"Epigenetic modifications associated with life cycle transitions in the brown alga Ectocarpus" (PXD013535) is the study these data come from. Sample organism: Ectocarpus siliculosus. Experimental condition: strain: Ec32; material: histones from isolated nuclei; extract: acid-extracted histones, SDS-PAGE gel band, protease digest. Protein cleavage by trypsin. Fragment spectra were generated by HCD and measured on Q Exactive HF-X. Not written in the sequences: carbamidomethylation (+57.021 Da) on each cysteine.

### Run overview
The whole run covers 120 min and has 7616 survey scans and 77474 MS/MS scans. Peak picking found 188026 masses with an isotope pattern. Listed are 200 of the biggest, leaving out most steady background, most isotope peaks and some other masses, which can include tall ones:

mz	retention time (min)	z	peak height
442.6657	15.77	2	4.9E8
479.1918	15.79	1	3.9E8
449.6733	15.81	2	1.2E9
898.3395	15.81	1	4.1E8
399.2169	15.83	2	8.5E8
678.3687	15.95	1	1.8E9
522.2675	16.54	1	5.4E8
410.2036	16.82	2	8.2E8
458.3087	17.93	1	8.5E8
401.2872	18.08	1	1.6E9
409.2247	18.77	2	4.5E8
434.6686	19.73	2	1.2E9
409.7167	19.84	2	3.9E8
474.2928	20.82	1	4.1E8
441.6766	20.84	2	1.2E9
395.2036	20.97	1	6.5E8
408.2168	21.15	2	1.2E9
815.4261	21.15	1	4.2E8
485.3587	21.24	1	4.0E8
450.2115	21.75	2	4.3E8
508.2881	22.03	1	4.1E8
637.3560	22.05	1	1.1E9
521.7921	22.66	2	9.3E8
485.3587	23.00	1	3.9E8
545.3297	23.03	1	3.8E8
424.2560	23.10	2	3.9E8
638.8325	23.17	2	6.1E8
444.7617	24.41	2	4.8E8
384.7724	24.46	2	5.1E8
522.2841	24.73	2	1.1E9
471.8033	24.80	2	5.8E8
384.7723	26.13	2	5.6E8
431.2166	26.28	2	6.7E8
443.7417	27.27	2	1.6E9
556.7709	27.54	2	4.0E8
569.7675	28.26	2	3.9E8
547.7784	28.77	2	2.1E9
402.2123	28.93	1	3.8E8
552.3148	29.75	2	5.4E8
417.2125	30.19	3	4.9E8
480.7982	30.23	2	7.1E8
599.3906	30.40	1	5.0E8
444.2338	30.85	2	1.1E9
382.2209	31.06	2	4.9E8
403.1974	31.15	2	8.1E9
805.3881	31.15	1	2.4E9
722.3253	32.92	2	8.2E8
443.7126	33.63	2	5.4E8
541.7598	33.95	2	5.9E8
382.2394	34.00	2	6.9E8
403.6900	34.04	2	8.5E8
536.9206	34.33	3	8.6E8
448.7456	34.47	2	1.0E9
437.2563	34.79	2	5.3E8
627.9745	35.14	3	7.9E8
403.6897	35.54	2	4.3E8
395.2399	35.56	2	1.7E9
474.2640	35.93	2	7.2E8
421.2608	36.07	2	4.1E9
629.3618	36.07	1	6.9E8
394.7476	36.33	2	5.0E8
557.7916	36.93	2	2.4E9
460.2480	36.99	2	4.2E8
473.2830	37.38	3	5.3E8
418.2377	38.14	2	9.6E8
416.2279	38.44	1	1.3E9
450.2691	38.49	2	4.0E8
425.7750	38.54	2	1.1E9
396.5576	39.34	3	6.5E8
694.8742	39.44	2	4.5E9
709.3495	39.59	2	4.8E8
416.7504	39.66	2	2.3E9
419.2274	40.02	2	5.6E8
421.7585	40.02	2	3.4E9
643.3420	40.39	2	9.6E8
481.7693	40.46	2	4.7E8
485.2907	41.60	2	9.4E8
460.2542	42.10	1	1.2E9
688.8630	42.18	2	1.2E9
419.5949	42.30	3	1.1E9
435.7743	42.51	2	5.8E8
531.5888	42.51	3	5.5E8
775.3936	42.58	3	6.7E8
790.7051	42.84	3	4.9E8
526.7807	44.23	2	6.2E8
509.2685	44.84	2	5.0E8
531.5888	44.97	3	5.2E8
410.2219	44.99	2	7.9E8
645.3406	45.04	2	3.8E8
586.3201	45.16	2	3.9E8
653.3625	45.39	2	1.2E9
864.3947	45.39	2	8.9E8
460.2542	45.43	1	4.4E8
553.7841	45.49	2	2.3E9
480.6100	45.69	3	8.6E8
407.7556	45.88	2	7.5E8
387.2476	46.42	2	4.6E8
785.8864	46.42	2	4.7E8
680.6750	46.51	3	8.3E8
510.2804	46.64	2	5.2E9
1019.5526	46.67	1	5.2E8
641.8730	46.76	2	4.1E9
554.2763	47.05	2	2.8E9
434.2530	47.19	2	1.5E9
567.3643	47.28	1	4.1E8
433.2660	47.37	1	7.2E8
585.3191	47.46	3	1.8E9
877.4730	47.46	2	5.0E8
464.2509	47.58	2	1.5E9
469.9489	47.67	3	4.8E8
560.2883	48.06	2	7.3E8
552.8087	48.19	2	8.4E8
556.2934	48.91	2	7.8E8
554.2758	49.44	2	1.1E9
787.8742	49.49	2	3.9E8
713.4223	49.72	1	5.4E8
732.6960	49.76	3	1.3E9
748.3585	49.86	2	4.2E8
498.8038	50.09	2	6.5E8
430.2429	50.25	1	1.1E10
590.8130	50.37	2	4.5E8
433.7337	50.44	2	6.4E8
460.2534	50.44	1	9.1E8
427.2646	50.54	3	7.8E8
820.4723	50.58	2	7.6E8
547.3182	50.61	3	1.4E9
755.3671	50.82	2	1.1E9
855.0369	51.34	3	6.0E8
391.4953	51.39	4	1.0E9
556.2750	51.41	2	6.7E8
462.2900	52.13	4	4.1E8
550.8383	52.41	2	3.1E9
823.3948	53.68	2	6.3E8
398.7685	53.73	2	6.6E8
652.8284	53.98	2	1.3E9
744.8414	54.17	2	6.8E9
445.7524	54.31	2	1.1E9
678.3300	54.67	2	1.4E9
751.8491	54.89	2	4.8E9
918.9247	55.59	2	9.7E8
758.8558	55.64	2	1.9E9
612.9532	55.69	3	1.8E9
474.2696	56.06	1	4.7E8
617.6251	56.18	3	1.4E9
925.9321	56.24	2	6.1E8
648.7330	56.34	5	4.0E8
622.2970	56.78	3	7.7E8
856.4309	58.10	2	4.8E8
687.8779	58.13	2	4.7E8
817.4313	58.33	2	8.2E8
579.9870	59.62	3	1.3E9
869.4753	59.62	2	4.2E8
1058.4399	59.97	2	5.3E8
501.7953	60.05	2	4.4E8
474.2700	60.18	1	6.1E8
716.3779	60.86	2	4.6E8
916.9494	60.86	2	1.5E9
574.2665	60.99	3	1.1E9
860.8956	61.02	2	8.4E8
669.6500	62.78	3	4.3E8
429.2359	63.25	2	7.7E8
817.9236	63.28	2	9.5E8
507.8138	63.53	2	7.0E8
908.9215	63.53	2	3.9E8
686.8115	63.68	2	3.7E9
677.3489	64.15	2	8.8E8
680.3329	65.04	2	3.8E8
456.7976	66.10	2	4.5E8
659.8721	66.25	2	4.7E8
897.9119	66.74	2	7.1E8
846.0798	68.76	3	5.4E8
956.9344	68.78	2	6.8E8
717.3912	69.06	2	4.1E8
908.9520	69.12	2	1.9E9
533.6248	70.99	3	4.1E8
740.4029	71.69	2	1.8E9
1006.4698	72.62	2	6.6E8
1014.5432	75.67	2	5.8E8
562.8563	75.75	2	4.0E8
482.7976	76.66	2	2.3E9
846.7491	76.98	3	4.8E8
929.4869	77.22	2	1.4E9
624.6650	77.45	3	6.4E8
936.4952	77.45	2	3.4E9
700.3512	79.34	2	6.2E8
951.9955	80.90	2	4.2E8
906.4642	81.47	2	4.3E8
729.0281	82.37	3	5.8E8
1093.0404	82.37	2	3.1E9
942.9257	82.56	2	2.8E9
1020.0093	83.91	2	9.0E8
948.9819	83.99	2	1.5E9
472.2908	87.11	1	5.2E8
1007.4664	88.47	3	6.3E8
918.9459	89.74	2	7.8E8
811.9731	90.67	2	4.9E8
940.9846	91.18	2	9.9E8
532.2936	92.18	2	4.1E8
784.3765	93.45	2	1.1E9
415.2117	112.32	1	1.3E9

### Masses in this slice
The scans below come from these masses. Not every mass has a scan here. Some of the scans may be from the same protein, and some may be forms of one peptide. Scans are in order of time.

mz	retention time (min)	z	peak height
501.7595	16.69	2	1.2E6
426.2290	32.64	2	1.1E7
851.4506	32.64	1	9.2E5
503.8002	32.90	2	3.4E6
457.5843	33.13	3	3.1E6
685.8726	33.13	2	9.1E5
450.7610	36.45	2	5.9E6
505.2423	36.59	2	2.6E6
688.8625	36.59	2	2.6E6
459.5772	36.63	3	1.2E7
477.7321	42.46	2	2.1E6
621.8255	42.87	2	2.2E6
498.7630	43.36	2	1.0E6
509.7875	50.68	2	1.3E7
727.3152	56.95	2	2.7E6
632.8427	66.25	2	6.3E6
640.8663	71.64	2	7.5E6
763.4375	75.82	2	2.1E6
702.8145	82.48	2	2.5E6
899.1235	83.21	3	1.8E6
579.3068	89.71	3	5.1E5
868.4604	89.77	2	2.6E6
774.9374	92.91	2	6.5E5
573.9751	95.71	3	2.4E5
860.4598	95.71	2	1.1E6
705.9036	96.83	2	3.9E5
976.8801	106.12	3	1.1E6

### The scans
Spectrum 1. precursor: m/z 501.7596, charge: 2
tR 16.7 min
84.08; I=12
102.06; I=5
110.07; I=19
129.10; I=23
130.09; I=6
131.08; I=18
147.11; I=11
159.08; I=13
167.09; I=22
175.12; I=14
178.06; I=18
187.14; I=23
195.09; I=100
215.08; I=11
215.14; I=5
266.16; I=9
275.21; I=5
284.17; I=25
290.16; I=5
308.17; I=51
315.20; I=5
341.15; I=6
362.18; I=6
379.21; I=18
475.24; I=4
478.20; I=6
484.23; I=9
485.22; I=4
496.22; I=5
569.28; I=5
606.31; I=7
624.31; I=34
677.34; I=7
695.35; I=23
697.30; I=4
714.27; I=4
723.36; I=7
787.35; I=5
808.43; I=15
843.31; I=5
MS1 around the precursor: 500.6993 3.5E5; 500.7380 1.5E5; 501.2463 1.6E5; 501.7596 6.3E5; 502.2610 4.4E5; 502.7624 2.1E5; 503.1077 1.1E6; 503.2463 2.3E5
Plausible peptides:
* GHLAPAGDHK - very high, 99%
From: Endonuclease (Esi_0020_0074, D8LHV3)
Peak identities: immonium K-NH3 at 84.08, immonium H at 110.07, y1-H2O at 129.10, y1-NH3 at 130.09, y1 at 147.11, a2 at 167.09, b2 at 195.09, y2-H2O at 266.16, y2 at 284.17, b3-H2O at 290.16, b3 at 308.17, int PAGD at 341.15, b4 at 379.21, int PAGDH at 478.20, y6-H2O at 606.31, y6 at 624.31, y7-H2O at 677.34, y7 at 695.35, y8 at 808.43

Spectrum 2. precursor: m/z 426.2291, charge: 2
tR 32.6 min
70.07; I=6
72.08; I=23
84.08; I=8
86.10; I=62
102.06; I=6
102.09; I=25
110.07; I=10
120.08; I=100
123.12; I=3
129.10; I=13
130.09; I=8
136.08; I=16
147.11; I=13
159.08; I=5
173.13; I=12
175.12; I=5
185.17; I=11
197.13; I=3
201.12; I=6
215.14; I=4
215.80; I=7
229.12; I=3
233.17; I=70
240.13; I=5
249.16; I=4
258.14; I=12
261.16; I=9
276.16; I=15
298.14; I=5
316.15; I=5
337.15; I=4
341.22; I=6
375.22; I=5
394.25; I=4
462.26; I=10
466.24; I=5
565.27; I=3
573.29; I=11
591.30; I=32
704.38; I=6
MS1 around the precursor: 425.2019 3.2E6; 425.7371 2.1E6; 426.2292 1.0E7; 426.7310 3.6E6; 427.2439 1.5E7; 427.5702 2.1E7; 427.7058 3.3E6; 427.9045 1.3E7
Plausible peptides:
* FIESVEK - very high, 99%
From: Large ribosomal subunit protein bL19c (rpl19, D1J767)
Peak identities: immonium V at 72.08, immonium K-NH3 at 84.08, immonium L/I at 86.10, immonium E at 102.06, immonium F at 120.08, y1-H2O at 129.10, y1-NH3 at 130.09, y1 at 147.11, int VE-CO at 201.12, int VE at 229.12, a2 at 233.17, y2-H2O at 258.14, b2 at 261.16, y2 at 276.16, int ESV-H2O at 298.14, int ESV at 316.15, y3 at 375.22, y4 at 462.26, y5-H2O at 573.29, y5 at 591.30, y6 at 704.38

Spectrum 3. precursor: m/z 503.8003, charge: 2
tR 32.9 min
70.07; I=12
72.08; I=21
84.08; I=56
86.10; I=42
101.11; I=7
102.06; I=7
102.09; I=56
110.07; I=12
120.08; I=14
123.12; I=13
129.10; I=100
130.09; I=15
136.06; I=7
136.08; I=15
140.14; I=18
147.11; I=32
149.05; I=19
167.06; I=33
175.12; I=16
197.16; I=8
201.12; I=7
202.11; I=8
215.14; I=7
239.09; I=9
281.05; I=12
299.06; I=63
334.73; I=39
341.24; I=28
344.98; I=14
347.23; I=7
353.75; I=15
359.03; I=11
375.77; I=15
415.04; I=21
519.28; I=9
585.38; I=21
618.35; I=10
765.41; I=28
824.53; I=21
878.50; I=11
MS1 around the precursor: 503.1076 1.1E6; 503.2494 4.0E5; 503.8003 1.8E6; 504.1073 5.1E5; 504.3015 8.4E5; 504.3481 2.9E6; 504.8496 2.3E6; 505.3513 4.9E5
Plausible peptides:
* KLFVGDTVK - very high, 99%
From: Large ribosomal subunit protein bL19c (rpl19, D1J767)
Peak identities: immonium V at 72.08, immonium K-NH3 at 84.08, immonium L/I at 86.10, a1 at 101.11, immonium F at 120.08, y1-H2O at 129.10, y1-NH3 at 130.09, y1 at 147.11, y3 at 347.23, y5 at 519.28, y6 at 618.35, y7 at 765.41, y8 at 878.50

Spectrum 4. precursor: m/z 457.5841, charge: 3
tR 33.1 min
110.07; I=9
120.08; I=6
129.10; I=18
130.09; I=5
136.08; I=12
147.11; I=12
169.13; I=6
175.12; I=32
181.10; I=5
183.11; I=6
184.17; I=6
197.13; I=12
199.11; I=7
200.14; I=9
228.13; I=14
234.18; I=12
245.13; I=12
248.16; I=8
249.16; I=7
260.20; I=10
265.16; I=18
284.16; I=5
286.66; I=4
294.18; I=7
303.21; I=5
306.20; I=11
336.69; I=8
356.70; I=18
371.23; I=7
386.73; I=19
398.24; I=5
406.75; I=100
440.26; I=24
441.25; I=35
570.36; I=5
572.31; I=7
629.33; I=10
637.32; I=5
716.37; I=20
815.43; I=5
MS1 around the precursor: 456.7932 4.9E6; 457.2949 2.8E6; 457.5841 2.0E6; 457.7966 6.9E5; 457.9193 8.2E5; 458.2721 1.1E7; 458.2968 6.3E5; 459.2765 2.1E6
Plausible peptides:
* INLNTVSGPGDRK - very high, 99%
From: Endonuclease (Esi_0020_0074, D8LHV3)
Peak identities: y1-H2O at 129.10, y1-NH3 at 130.09, y1 at 147.11, a2 at 200.14, b2 at 228.13, y5 2+ at 286.66, y2 at 303.21, y5 at 572.31, y6 at 629.33, y7 at 716.37, y8 at 815.43

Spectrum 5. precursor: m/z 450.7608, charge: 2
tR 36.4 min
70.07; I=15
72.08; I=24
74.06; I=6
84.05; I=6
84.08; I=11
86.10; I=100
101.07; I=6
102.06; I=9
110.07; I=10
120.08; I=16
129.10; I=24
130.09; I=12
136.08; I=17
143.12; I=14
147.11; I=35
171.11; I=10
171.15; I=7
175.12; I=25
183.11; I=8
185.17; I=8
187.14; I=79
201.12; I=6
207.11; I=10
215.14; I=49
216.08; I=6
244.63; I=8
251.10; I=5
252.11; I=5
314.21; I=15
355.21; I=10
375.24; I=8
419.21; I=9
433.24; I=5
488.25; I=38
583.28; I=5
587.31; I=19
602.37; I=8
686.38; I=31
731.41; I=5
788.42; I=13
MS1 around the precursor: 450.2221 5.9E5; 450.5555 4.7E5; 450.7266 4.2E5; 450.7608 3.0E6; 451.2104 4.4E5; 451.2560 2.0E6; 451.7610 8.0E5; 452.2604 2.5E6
Plausible peptides:
* TLVVPSER - high, 95%
From: Endonuclease (Esi_0020_0074, D8LHV3)
Peak identities: immonium P at 70.07, immonium V at 72.08, a1 at 74.06, immonium E-H2O at 84.05, immonium L/I at 86.10, immonium E at 102.06, y1 at 175.12, a2 at 187.14, b2 at 215.14, y4 2+ at 244.63, b3 at 314.21, y4 at 488.25, y5 at 587.31, y6 at 686.38

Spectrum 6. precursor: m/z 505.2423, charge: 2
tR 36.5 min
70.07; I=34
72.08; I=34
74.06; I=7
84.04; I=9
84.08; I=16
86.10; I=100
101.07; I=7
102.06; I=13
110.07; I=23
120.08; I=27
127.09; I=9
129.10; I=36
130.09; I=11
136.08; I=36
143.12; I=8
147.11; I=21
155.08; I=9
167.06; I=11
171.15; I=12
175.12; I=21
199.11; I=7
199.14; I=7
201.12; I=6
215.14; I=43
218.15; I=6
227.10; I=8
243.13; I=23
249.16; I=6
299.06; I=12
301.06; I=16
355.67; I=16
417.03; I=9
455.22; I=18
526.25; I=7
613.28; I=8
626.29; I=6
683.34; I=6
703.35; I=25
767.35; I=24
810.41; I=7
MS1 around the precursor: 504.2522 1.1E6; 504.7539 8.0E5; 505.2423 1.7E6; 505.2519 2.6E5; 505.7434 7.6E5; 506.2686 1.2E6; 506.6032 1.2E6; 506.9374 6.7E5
Plausible peptides:
* IEGPSGFM(+15.99)R - very high, 99%
From: Long chain acyl-coA synthetase (LACS, D7G3S9)
Peak identities: immonium P at 70.07, immonium E-H2O at 84.04, immonium L/I at 86.10, immonium E at 102.06, immonium F at 120.08, int GP-CO at 127.09, int GP at 155.08, y1 at 175.12, a2 at 215.14, b2 at 243.13, y6 2+ at 355.67, y4 at 526.25, y5 at 613.28, y7-CH4SO at 703.35, y7 at 767.35

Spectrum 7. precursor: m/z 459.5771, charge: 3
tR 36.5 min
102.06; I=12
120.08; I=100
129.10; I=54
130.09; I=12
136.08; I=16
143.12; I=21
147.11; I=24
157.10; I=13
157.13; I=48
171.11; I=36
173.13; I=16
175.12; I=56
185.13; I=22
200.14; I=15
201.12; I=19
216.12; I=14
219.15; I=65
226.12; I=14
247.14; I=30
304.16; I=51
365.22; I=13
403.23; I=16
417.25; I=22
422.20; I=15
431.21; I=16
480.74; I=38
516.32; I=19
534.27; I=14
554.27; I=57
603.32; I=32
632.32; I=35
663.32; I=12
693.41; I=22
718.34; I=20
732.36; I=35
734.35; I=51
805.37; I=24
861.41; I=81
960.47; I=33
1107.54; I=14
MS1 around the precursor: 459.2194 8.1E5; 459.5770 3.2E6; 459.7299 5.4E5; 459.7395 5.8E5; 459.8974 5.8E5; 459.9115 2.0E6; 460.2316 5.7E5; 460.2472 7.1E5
Plausible peptides:
* IGVFVEEGNKER - very high, 99%
From: Large ribosomal subunit protein bL19c (rpl19, D1J767)
Peak identities: immonium E at 102.06, immonium F at 120.08, int GV-CO at 129.10, a2 at 143.12, int GV at 157.10, b2 at 171.11, y1 at 175.12, int VF-CO at 219.15, int VF at 247.14, y2 at 304.16, int GVFV at 403.23, b4 at 417.25, y7-H2O 2+ at 422.20, y7 2+ at 431.21, y8 2+ at 480.74, b5 at 516.32, y9 2+ at 554.27, y5 at 603.32, y11 2+ at 632.32, y6 at 732.36, y7 at 861.41, y8 at 960.47, y9 at 1107.54

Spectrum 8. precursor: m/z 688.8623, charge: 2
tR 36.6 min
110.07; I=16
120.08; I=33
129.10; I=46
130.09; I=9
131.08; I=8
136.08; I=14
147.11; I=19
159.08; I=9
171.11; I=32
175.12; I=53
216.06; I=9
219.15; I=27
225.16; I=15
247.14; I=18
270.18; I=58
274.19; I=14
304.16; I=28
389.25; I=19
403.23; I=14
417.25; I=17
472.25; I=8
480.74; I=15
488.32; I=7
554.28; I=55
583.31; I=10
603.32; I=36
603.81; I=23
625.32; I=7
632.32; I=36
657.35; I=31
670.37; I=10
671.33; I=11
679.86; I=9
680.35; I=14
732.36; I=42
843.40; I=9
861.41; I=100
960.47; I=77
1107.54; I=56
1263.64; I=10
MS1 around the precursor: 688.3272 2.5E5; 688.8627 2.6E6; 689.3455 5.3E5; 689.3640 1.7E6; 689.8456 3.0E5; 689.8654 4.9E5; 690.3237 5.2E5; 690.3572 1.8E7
Same neutral mass as scan 7, at another charge and at about the same time. Shared peaks include that scan's y5, y6, y7, y8, y8 2+, y9, y9 2+ and y11 2+.
Plausible peptides:
* IGVFVEEGNKER - very high, 99%
From: Large ribosomal subunit protein bL19c (rpl19, D1J767)
Peak identities: immonium F at 120.08, b2 at 171.11, y1 at 175.12, int VF-CO at 219.15, int VF at 247.14, b3 at 270.18, y2 at 304.16, a4 at 389.25, int GVFV at 403.23, b4 at 417.25, y8 2+ at 480.74, y9 2+ at 554.28, y5 at 603.32, y10 2+ at 603.81, y11 2+ at 632.32, parent-H2O 2+ at 679.86, parent-NH3 2+ at 680.35, y6 at 732.36, y7-H2O at 843.40, y7 at 861.41, y8 at 960.47, y9 at 1107.54, y11 at 1263.64

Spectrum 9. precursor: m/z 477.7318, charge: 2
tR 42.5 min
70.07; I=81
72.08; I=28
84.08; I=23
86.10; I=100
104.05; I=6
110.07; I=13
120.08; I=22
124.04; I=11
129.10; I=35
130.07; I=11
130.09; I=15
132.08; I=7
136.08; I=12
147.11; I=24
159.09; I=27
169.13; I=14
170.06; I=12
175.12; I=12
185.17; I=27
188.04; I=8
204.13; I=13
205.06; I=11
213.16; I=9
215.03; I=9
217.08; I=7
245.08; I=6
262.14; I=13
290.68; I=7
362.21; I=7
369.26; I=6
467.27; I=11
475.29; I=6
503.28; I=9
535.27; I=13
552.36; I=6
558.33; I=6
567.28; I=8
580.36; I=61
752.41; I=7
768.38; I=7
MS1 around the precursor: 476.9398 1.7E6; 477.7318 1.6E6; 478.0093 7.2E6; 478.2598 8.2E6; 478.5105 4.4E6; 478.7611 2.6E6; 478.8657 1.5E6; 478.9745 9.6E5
Plausible peptides:
* WTEYIDK - high, 95%
From: Long chain acyl-coA synthetase (LACS, D7G3S9)
Peak identities: immonium K-NH3 at 84.08, immonium L/I at 86.10, y1-H2O at 129.10, y1-NH3 at 130.09, immonium Y at 136.08, y1 at 147.11, immonium W at 159.09, y2 at 262.14, y6 at 768.38
Probable co-eluting peptide: IVRPNPVGM(+15.99)LGHM(+15.99)LGTGK (4+, m/z 478.01): y2 at 204.13, b2 at 213.16, y4 at 362.21, b3 at 369.26, y5 at 475.29, b5 at 580.36

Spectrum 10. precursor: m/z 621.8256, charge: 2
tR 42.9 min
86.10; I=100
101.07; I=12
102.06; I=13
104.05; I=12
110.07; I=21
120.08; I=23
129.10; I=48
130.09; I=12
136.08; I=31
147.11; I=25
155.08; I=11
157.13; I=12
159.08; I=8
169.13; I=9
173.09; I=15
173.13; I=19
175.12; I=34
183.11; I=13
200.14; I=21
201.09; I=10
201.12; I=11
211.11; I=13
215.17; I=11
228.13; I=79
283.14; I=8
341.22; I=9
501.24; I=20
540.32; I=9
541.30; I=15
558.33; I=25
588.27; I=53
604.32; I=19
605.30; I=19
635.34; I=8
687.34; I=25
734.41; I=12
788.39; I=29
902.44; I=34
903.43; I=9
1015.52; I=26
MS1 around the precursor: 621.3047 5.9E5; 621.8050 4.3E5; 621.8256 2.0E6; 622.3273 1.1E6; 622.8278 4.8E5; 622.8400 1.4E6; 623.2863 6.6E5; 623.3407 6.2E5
Compared with scan 4, this peptide measures about 128.09 Da lighter. The peaks in common include that scan's b2. Moved by the same mass: that scan's y2 to 175.12 (y1 here), y6 to 501.24 (y5 here), y7 to 588.27 (y6 here), y8 to 687.34 (y7 here).
Plausible peptides:
* INLNTVSGPGDR - very high, 99%
From: Endonuclease (Esi_0020_0074, D8LHV3)
Peak identities: immonium L/I at 86.10, int GP at 155.08, int TV-CO at 173.13, y1 at 175.12, int TV-H2O at 183.11, a2 at 200.14, int TV at 201.12, b2-NH3 at 211.11, b2 at 228.13, b3 at 341.22, y5 at 501.24, y6 at 588.27, y7 at 687.34, y8 at 788.39, y9 at 902.44, y10 at 1015.52

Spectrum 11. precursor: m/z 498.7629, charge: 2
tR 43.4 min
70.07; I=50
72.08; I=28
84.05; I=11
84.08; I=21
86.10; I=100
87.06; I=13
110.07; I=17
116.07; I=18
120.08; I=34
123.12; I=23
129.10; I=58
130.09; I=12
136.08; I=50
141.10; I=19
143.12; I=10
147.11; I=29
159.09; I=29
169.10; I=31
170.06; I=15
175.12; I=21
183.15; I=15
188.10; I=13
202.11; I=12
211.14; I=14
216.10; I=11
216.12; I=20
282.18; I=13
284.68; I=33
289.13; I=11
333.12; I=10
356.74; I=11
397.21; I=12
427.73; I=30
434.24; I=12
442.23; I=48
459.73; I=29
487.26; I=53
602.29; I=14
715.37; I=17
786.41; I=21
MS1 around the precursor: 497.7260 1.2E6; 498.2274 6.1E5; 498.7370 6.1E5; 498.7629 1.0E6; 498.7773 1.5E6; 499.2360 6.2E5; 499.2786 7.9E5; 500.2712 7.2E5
Plausible peptides:
* NTGVLYAMK - high, 90%
From: Uncharacterized protein (Esi_0619_0005, D7G543)
Peak identities: immonium V at 72.08, immonium K-NH3 at 84.08, immonium L/I at 86.10, a1 at 87.06, y1-H2O at 129.10, y1-NH3 at 130.09, immonium Y at 136.08, y1 at 147.11, a2 at 188.10, b2 at 216.10

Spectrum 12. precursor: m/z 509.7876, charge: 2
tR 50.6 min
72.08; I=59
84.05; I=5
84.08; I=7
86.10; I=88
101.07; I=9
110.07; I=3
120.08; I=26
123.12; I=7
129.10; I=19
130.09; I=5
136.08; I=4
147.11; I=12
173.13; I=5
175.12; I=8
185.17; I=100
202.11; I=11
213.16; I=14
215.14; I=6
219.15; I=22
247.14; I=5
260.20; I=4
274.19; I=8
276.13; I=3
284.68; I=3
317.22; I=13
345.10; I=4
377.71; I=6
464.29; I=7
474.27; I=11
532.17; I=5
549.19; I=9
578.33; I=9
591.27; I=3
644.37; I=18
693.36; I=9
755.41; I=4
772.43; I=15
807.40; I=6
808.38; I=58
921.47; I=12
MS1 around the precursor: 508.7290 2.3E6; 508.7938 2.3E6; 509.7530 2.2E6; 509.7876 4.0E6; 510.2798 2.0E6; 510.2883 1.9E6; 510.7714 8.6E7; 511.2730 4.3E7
Plausible peptides:
* VFQGIGIER - very high, 99%
From: Large ribosomal subunit protein bL19c (rpl19, D1J767)
Peak identities: immonium V at 72.08, immonium E-H2O at 84.05, immonium L/I at 86.10, immonium Q at 101.07, immonium F at 120.08, y1 at 175.12, a2 at 219.15, b2 at 247.14, y7-H2O 2+ at 377.71, y4 at 474.27, y6 at 644.37, y7-NH3 at 755.41, y7 at 772.43
Probable co-eluting peptide: VINDNFGIK (2+, m/z 510.28): y1 at 147.11, b2 at 213.16, y2 at 260.20, y3 at 317.22, y4 at 464.29, y5 at 578.33, y6 at 693.36, y7 at 807.40

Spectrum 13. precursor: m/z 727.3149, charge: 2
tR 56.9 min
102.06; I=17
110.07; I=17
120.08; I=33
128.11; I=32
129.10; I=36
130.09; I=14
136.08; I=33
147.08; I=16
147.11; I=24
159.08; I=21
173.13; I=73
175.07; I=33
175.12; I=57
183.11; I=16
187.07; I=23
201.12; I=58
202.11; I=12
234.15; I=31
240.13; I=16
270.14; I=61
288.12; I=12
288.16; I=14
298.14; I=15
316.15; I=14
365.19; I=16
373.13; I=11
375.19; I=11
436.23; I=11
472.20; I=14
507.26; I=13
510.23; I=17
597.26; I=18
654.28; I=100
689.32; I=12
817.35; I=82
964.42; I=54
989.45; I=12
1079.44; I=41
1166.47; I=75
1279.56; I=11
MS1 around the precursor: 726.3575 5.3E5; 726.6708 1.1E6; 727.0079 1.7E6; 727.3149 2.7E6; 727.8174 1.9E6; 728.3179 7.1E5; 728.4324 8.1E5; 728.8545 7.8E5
Plausible peptides:
* SSLSDFYGSGYDR - very high, 99%
From: Endonuclease (Esi_0020_0074, D8LHV3)
Peak identities: immonium F at 120.08, immonium Y at 136.08, a2 at 147.08, int SL-CO at 173.13, b2 at 175.07, y1 at 175.12, int SL-H2O at 183.11, int SL at 201.12, b3-H2O at 270.14, b3 at 288.16, int LSD-H2O at 298.14, int LSD at 316.15, b4 at 375.19, b5-H2O at 472.20, y4 at 510.23, y6 at 654.28, y7 at 817.35, y8 at 964.42, y9 at 1079.44, y10 at 1166.47, y11 at 1279.56

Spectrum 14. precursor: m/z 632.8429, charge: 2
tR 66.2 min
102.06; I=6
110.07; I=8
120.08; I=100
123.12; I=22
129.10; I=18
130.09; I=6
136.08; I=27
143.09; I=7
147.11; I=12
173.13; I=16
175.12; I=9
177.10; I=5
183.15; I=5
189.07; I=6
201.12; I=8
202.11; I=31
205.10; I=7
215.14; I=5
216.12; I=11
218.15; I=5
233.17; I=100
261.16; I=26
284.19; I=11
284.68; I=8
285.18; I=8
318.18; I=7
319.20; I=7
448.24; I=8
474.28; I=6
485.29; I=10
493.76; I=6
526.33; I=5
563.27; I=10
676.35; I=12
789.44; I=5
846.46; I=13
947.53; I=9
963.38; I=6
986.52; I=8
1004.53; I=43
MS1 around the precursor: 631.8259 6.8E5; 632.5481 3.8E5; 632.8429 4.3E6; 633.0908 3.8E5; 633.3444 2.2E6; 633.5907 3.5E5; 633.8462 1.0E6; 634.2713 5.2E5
Plausible peptides:
* FLGTGLLDETAK - very high, 99%
From: Endonuclease (Esi_0020_0074, D8LHV3)
Peak identities: immonium E at 102.06, immonium F at 120.08, y1-H2O at 129.10, y1-NH3 at 130.09, y1 at 147.11, y2-NH3 at 201.12, y2 at 218.15, a2 at 233.17, b2 at 261.16, b3 at 318.18, y3 at 319.20, y4 at 448.24, y10-H2O 2+ at 493.76, y5 at 563.27, y6 at 676.35, y7 at 789.44, y8 at 846.46, y10-H2O at 986.52, y10 at 1004.53

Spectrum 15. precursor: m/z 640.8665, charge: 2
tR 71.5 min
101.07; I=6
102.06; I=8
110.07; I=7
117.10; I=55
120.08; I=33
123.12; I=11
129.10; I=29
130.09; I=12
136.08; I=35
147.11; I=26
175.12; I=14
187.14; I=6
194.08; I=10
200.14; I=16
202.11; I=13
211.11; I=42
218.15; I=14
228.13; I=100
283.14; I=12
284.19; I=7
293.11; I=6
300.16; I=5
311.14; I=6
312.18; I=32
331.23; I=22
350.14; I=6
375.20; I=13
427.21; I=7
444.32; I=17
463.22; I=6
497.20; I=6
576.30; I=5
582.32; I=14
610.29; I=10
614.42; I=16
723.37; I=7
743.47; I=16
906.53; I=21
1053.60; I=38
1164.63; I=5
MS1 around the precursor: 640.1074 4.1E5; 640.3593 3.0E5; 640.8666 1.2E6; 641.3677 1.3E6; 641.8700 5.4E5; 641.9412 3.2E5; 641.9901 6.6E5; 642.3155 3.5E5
Plausible peptides:
* VQFYEGIILAK - very high, 99%
From: Large ribosomal subunit protein bL19c (rpl19, D1J767)
Peak identities: immonium Q at 101.07, immonium E at 102.06, immonium F at 120.08, y1-H2O at 129.10, y1-NH3 at 130.09, immonium Y at 136.08, y1 at 147.11, a2 at 200.14, b2-NH3 at 211.11, y2 at 218.15, b2 at 228.13, int FY-CO at 283.14, int YE at 293.11, int EGI at 300.16, int FY at 311.14, y3 at 331.23, int YEG at 350.14, b3 at 375.20, y4 at 444.32, int YEGI at 463.22, int FYEG at 497.20, y10-H2O 2+ at 582.32, y6 at 614.42, y7 at 743.47, y8 at 906.53, y9 at 1053.60, y10-NH3 at 1164.63

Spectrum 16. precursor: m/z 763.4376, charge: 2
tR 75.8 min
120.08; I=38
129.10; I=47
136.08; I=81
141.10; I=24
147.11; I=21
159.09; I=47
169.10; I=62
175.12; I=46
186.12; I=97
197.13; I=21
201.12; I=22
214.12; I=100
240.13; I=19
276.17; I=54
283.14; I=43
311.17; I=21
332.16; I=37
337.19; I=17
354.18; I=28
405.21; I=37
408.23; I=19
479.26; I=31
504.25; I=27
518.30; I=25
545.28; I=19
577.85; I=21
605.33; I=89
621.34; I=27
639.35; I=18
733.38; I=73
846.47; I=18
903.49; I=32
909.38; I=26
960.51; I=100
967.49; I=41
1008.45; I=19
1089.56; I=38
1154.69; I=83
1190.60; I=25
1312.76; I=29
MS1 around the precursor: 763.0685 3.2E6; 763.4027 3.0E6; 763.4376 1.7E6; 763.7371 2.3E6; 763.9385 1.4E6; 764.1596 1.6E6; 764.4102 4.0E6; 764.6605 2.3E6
Plausible peptides:
* NVSAPSAGIIGGLLTR - high, 90%
From: Uncharacterized protein (Esi_0619_0005, D7G543)
Peak identities: y1 at 175.12, a2 at 186.12, b2 at 214.12, y2 at 276.17, b3-H2O at 283.14, b4-H2O at 354.18, y12 2+ at 577.85, y12 at 1154.69, y14 at 1312.76

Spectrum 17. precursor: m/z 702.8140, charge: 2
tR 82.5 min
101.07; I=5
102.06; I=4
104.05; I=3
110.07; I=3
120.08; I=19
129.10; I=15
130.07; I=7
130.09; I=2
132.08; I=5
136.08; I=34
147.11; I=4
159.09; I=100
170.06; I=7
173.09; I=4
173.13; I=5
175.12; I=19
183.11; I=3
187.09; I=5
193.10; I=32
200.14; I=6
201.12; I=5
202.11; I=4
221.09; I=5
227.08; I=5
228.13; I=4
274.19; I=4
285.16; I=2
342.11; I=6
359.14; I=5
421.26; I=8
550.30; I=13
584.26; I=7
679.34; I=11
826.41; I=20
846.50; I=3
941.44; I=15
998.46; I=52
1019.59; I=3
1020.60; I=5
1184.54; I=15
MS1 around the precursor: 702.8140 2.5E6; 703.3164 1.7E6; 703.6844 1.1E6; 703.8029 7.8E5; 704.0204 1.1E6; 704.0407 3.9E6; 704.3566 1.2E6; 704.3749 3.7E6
Plausible peptides:
* GYWGDFEEFVR - very high, 99%
From: Endonuclease (Esi_0020_0074, D8LHV3)
Peak identities: immonium E at 102.06, immonium F at 120.08, immonium Y at 136.08, immonium W at 159.09, y1 at 175.12, a2 at 193.10, b2 at 221.09, y2 at 274.19, int WGD at 359.14, y3 at 421.26, y4 at 550.30, y9-NH3 2+ at 584.26, y5 at 679.34, y6 at 826.41, y7 at 941.44, y8 at 998.46, y9 at 1184.54

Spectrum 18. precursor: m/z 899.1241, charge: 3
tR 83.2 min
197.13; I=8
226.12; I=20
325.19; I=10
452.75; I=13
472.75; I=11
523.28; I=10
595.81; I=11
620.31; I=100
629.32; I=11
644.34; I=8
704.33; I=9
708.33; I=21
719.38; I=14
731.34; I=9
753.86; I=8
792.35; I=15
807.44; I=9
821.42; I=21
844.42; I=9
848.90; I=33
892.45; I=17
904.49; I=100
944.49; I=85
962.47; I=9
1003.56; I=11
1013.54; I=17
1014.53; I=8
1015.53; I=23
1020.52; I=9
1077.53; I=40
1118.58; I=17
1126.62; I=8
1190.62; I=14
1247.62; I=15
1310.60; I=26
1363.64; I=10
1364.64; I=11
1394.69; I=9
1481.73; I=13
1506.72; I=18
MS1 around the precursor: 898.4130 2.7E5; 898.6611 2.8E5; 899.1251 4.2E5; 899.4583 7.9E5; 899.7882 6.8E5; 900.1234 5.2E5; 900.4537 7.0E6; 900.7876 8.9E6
Plausible peptides:
* TTQANLTQTFLLSNM(+15.99)APQVPSFNR - high, 90%
From: Endonuclease (Esi_0020_0074, D8LHV3)
Peak identities: int PQV at 325.19, y8 2+ at 472.75, y5 at 620.31, b6 at 629.32, y6 at 719.38, y8 at 944.49, y9 at 1015.53, y12 at 1363.64, y12 iso1 at 1364.64

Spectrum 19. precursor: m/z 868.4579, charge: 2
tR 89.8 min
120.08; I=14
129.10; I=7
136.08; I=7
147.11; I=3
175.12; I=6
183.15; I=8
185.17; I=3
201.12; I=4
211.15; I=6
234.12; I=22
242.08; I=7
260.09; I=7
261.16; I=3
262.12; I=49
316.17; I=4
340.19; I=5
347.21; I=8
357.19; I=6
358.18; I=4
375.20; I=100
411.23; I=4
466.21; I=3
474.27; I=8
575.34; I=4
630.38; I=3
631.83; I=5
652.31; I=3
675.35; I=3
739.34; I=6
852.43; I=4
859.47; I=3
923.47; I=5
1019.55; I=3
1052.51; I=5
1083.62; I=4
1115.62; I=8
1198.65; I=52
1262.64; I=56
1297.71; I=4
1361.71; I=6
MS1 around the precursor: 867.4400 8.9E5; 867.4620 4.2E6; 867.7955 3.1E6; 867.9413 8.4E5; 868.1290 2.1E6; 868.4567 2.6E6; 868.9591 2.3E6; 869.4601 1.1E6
Plausible peptides:
* NFLVPLEALSSVSGM(+15.99)R - very high, 99%
From: Endonuclease (Esi_0020_0074, D8LHV3)
Peak identities: immonium F at 120.08, y1 at 175.12, int PL-CO at 183.15, int LS at 201.12, int PL at 211.15, a2 at 234.12, int FL at 261.16, b2 at 262.12, int PLE at 340.19, a3 at 347.21, b3-H2O at 357.19, b3-NH3 at 358.18, b3 at 375.20, int PLEA at 411.23, y4 at 466.21, b4 at 474.27, y12 2+ at 631.83, y6 at 652.31, y7-CH4SO at 675.35, y7 at 739.34, y8 at 852.43, y9-CH4SO at 859.47, y9 at 923.47, y10 at 1052.51, y12-CH4SO at 1198.65, y12 at 1262.64, y13-CH4SO at 1297.71, y13 at 1361.71

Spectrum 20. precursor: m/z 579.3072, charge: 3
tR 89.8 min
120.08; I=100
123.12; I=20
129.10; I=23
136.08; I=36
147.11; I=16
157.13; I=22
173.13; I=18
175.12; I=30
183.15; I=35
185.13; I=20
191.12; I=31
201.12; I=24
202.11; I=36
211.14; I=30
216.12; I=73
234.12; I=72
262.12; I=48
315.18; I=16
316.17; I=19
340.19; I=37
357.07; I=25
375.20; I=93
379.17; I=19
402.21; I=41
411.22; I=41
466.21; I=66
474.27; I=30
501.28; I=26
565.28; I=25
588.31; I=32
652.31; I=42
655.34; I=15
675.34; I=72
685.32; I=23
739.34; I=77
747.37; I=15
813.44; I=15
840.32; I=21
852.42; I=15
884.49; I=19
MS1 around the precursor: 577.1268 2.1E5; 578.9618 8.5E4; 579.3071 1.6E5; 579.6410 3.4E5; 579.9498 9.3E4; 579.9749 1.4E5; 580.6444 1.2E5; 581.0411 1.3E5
Same neutral mass as scan 19, at another charge and at about the same time. Recurring here: that scan's b2, b3, b4, y1, y4, y6, y7 and y8.
Plausible peptides:
* NFLVPLEALSSVSGM(+15.99)R - very high, 99%
From: Endonuclease (Esi_0020_0074, D8LHV3)
Peak identities: immonium F at 120.08, int AL-CO at 157.13, int LS-CO at 173.13, y1 at 175.12, int PL-CO at 183.15, int AL at 185.13, int LS at 201.12, int PL at 211.14, a2 at 234.12, b2 at 262.12, y3-CH4SO at 315.18, int PLE at 340.19, b3 at 375.20, y3 at 379.17, int PLEA at 411.22, y4 at 466.21, b4 at 474.27, y5-CH4SO at 501.28, y5 at 565.28, y6-CH4SO at 588.31, y6 at 652.31, y7-CH4SO at 675.34, y7 at 739.34, b7 at 813.44, y8 at 852.42, b8 at 884.49

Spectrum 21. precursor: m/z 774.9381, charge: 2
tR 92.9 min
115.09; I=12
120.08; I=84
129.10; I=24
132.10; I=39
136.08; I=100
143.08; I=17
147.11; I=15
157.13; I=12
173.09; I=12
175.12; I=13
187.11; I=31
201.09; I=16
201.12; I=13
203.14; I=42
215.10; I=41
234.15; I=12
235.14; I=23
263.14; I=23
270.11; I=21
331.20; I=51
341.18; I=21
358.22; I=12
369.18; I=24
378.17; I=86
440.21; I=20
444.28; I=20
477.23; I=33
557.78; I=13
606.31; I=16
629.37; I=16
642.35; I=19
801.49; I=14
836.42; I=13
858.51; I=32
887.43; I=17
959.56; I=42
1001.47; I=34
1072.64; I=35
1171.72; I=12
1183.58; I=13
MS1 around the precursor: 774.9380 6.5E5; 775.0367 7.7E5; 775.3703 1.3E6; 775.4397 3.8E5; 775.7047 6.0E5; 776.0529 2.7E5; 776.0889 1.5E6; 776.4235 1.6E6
Plausible peptides:
* DVYVITGPLFLPSK - very high, 99%
From: Endonuclease (Esi_0020_0074, D8LHV3)
Peak identities: immonium F at 120.08, y1-H2O at 129.10, immonium Y at 136.08, y1 at 147.11, a2 at 187.11, b2 at 215.10, y2 at 234.15, int VY-CO at 235.14, int VY at 263.14, y3 at 331.20, b3 at 378.17, y4 at 444.28, b4 at 477.23, y7 at 801.49, y8 at 858.51, y9 at 959.56, y10 at 1072.64, y11 at 1171.72

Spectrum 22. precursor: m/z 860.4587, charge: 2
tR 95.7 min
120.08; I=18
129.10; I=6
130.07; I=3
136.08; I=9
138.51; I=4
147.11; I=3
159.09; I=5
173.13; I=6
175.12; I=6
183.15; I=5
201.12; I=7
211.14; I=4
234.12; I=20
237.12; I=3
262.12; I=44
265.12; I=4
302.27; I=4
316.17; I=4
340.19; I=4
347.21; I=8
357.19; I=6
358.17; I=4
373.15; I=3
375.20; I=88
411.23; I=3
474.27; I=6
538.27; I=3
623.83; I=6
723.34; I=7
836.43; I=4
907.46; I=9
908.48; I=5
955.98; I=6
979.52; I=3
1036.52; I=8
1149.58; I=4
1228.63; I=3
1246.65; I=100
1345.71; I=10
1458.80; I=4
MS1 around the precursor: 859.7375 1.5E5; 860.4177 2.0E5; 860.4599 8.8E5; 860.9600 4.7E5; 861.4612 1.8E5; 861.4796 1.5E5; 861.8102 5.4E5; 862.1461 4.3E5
Against scan 20, the neutral mass is about 16.00 Da lighter. The peaks in common include scan 20's b2, b3, b4 and y1. Moved by the same mass: that scan's y7 to 723.34, y8 to 836.43.
Plausible peptides:
* NFLVPLEALSSVSGMR - very high, 99%
From: Endonuclease (Esi_0020_0074, D8LHV3)
Peak identities: immonium F at 120.08, int LS-CO at 173.13, y1 at 175.12, int PL-CO at 183.15, int LS at 201.12, int PL at 211.14, a2 at 234.12, b2 at 262.12, int PLE at 340.19, a3 at 347.21, b3-H2O at 357.19, b3-NH3 at 358.17, b3 at 375.20, int PLEA at 411.23, b4 at 474.27, y12 2+ at 623.83, y7 at 723.34, y8 at 836.43, y9 at 907.46, y10 at 1036.52, y11 at 1149.58, y12-H2O at 1228.63, y12 at 1246.65, y13 at 1345.71, y14 at 1458.80

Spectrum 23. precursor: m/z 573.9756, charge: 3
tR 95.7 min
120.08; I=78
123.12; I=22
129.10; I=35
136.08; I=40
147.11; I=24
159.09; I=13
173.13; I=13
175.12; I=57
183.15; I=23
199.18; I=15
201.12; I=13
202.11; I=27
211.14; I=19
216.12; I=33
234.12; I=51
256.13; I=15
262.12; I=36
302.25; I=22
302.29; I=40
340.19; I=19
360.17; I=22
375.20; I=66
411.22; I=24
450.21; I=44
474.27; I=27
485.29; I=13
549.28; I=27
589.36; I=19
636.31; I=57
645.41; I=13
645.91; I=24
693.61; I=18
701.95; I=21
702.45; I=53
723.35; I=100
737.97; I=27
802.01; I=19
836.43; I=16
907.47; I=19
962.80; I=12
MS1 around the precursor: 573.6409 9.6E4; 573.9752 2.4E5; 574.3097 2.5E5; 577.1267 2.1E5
Same neutral mass as scan 22, at another charge and at about the same time. Shared peaks include that scan's b2, b3, b4, y1, y7, y8 and y9.
Plausible peptides:
* NFLVPLEALSSVSGMR - very high, 99%
From: Endonuclease (Esi_0020_0074, D8LHV3)
Peak identities: immonium F at 120.08, int LS-CO at 173.13, y1 at 175.12, int PL-CO at 183.15, int LS at 201.12, int PL at 211.14, a2 at 234.12, b2 at 262.12, int PLE at 340.19, b3 at 375.20, int PLEA at 411.22, y4 at 450.21, b4 at 474.27, y5 at 549.28, y6 at 636.31, y7 at 723.35, y8 at 836.43, y9 at 907.47

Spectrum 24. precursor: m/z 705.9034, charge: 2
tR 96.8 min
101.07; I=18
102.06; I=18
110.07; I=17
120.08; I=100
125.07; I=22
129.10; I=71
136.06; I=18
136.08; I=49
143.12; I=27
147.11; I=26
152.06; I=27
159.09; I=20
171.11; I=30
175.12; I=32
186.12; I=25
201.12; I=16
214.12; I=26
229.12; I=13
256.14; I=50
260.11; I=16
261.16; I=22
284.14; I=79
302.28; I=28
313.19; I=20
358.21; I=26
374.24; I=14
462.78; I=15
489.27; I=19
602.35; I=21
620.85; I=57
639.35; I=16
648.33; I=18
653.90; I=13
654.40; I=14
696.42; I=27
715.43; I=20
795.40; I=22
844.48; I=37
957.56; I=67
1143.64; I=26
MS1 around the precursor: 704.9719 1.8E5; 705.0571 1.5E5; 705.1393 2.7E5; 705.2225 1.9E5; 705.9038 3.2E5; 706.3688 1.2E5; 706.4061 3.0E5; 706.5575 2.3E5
Plausible peptides:
* VAPWLELLDLNK - very high, 99%
From: Calmodulin (Esi_0282_0003, D7FUX5)
Peak identities: immonium E at 102.06, y1-H2O at 129.10, a2 at 143.12, y1 at 147.11, immonium W at 159.09, b2 at 171.11, y2 at 261.16, y3 at 374.24, y4 at 489.27, y5 at 602.35, y10 2+ at 620.85, int PWLEL at 639.35, y6 at 715.43, y7 at 844.48, y8 at 957.56, y9 at 1143.64

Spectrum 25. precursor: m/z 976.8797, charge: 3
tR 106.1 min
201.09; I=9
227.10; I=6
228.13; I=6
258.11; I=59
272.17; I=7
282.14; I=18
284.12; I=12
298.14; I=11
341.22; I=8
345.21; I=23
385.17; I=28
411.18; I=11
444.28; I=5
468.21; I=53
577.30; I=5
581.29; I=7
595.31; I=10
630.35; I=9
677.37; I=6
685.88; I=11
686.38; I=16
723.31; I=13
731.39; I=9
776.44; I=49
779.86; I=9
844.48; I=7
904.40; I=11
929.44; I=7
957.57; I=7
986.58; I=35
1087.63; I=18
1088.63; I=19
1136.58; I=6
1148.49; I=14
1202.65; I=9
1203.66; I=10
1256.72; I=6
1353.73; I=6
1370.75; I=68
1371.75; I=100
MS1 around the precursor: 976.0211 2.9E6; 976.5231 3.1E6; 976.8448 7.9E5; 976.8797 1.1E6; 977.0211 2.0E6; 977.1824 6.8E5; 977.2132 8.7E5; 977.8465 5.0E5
Plausible peptides: no reliable match

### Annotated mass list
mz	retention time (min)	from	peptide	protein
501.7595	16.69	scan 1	GHLAPAGDHK	Endonuclease (D8LHV3)
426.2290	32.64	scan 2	FIESVEK	rpl19
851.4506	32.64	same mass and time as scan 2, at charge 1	FIESVEK	rpl19
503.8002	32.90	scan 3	KLFVGDTVK	rpl19
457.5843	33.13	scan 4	INLNTVSGPGDRK	Endonuclease (D8LHV3)
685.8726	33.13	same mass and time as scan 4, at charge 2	INLNTVSGPGDRK	Endonuclease (D8LHV3)
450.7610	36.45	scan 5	TLVVPSER	Endonuclease (D8LHV3)
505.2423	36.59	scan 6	IEGPSGFM(+15.99)R	LACS
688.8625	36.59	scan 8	IGVFVEEGNKER	rpl19
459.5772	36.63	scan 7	IGVFVEEGNKER	rpl19
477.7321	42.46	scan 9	WTEYIDK	LACS
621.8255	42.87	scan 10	INLNTVSGPGDR	Endonuclease (D8LHV3)
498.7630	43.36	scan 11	NTGVLYAMK	Uncharacterized protein (D7G543)
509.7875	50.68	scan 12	VFQGIGIER	rpl19
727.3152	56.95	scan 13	SSLSDFYGSGYDR	Endonuclease (D8LHV3)
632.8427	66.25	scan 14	FLGTGLLDETAK	Endonuclease (D8LHV3)
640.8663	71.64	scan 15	VQFYEGIILAK	rpl19
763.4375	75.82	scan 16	NVSAPSAGIIGGLLTR	Uncharacterized protein (D7G543)
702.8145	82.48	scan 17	GYWGDFEEFVR	Endonuclease (D8LHV3)
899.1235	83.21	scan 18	TTQANLTQTFLLSNM(+15.99)APQVPSFNR	Endonuclease (D8LHV3)
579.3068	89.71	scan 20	NFLVPLEALSSVSGM(+15.99)R	Endonuclease (D8LHV3)
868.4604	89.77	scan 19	NFLVPLEALSSVSGM(+15.99)R	Endonuclease (D8LHV3)
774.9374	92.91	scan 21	DVYVITGPLFLPSK	Endonuclease (D8LHV3)
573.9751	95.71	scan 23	NFLVPLEALSSVSGMR	Endonuclease (D8LHV3)
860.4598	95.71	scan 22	NFLVPLEALSSVSGMR	Endonuclease (D8LHV3)
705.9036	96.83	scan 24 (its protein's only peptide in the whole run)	VAPWLELLDLNK	Calmodulin (D7FUX5) (rests on one peptide)
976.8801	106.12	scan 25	unknown	-

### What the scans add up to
- Scans 1, 4, 5, 10, 13, 14, 17, 18, 19, 20, 21, 22 and 23: 10 peptides of Endonuclease (Esi_0020_0074, D8LHV3). These scans cover residues 57-69, 85-150, 172-185 and 287-314 of its 372 residues.
- Scans 2, 3, 7, 8, 12 and 15: 5 peptides of Large ribosomal subunit protein bL19c (rpl19, D1J767). These scans cover residues 17-23, 32-63 and 77-85 of its 130 residues.
- Scans 6 and 9: 2 peptides of Long chain acyl-coA synthetase (LACS, D7G3S9). These scans cover residues 121-129 and 212-218 of its 275 residues.
- Scans 11 and 16: 2 peptides of Uncharacterized protein (Esi_0619_0005, D7G543). These scans cover residues 280-288 and 480-495 of its 591 residues.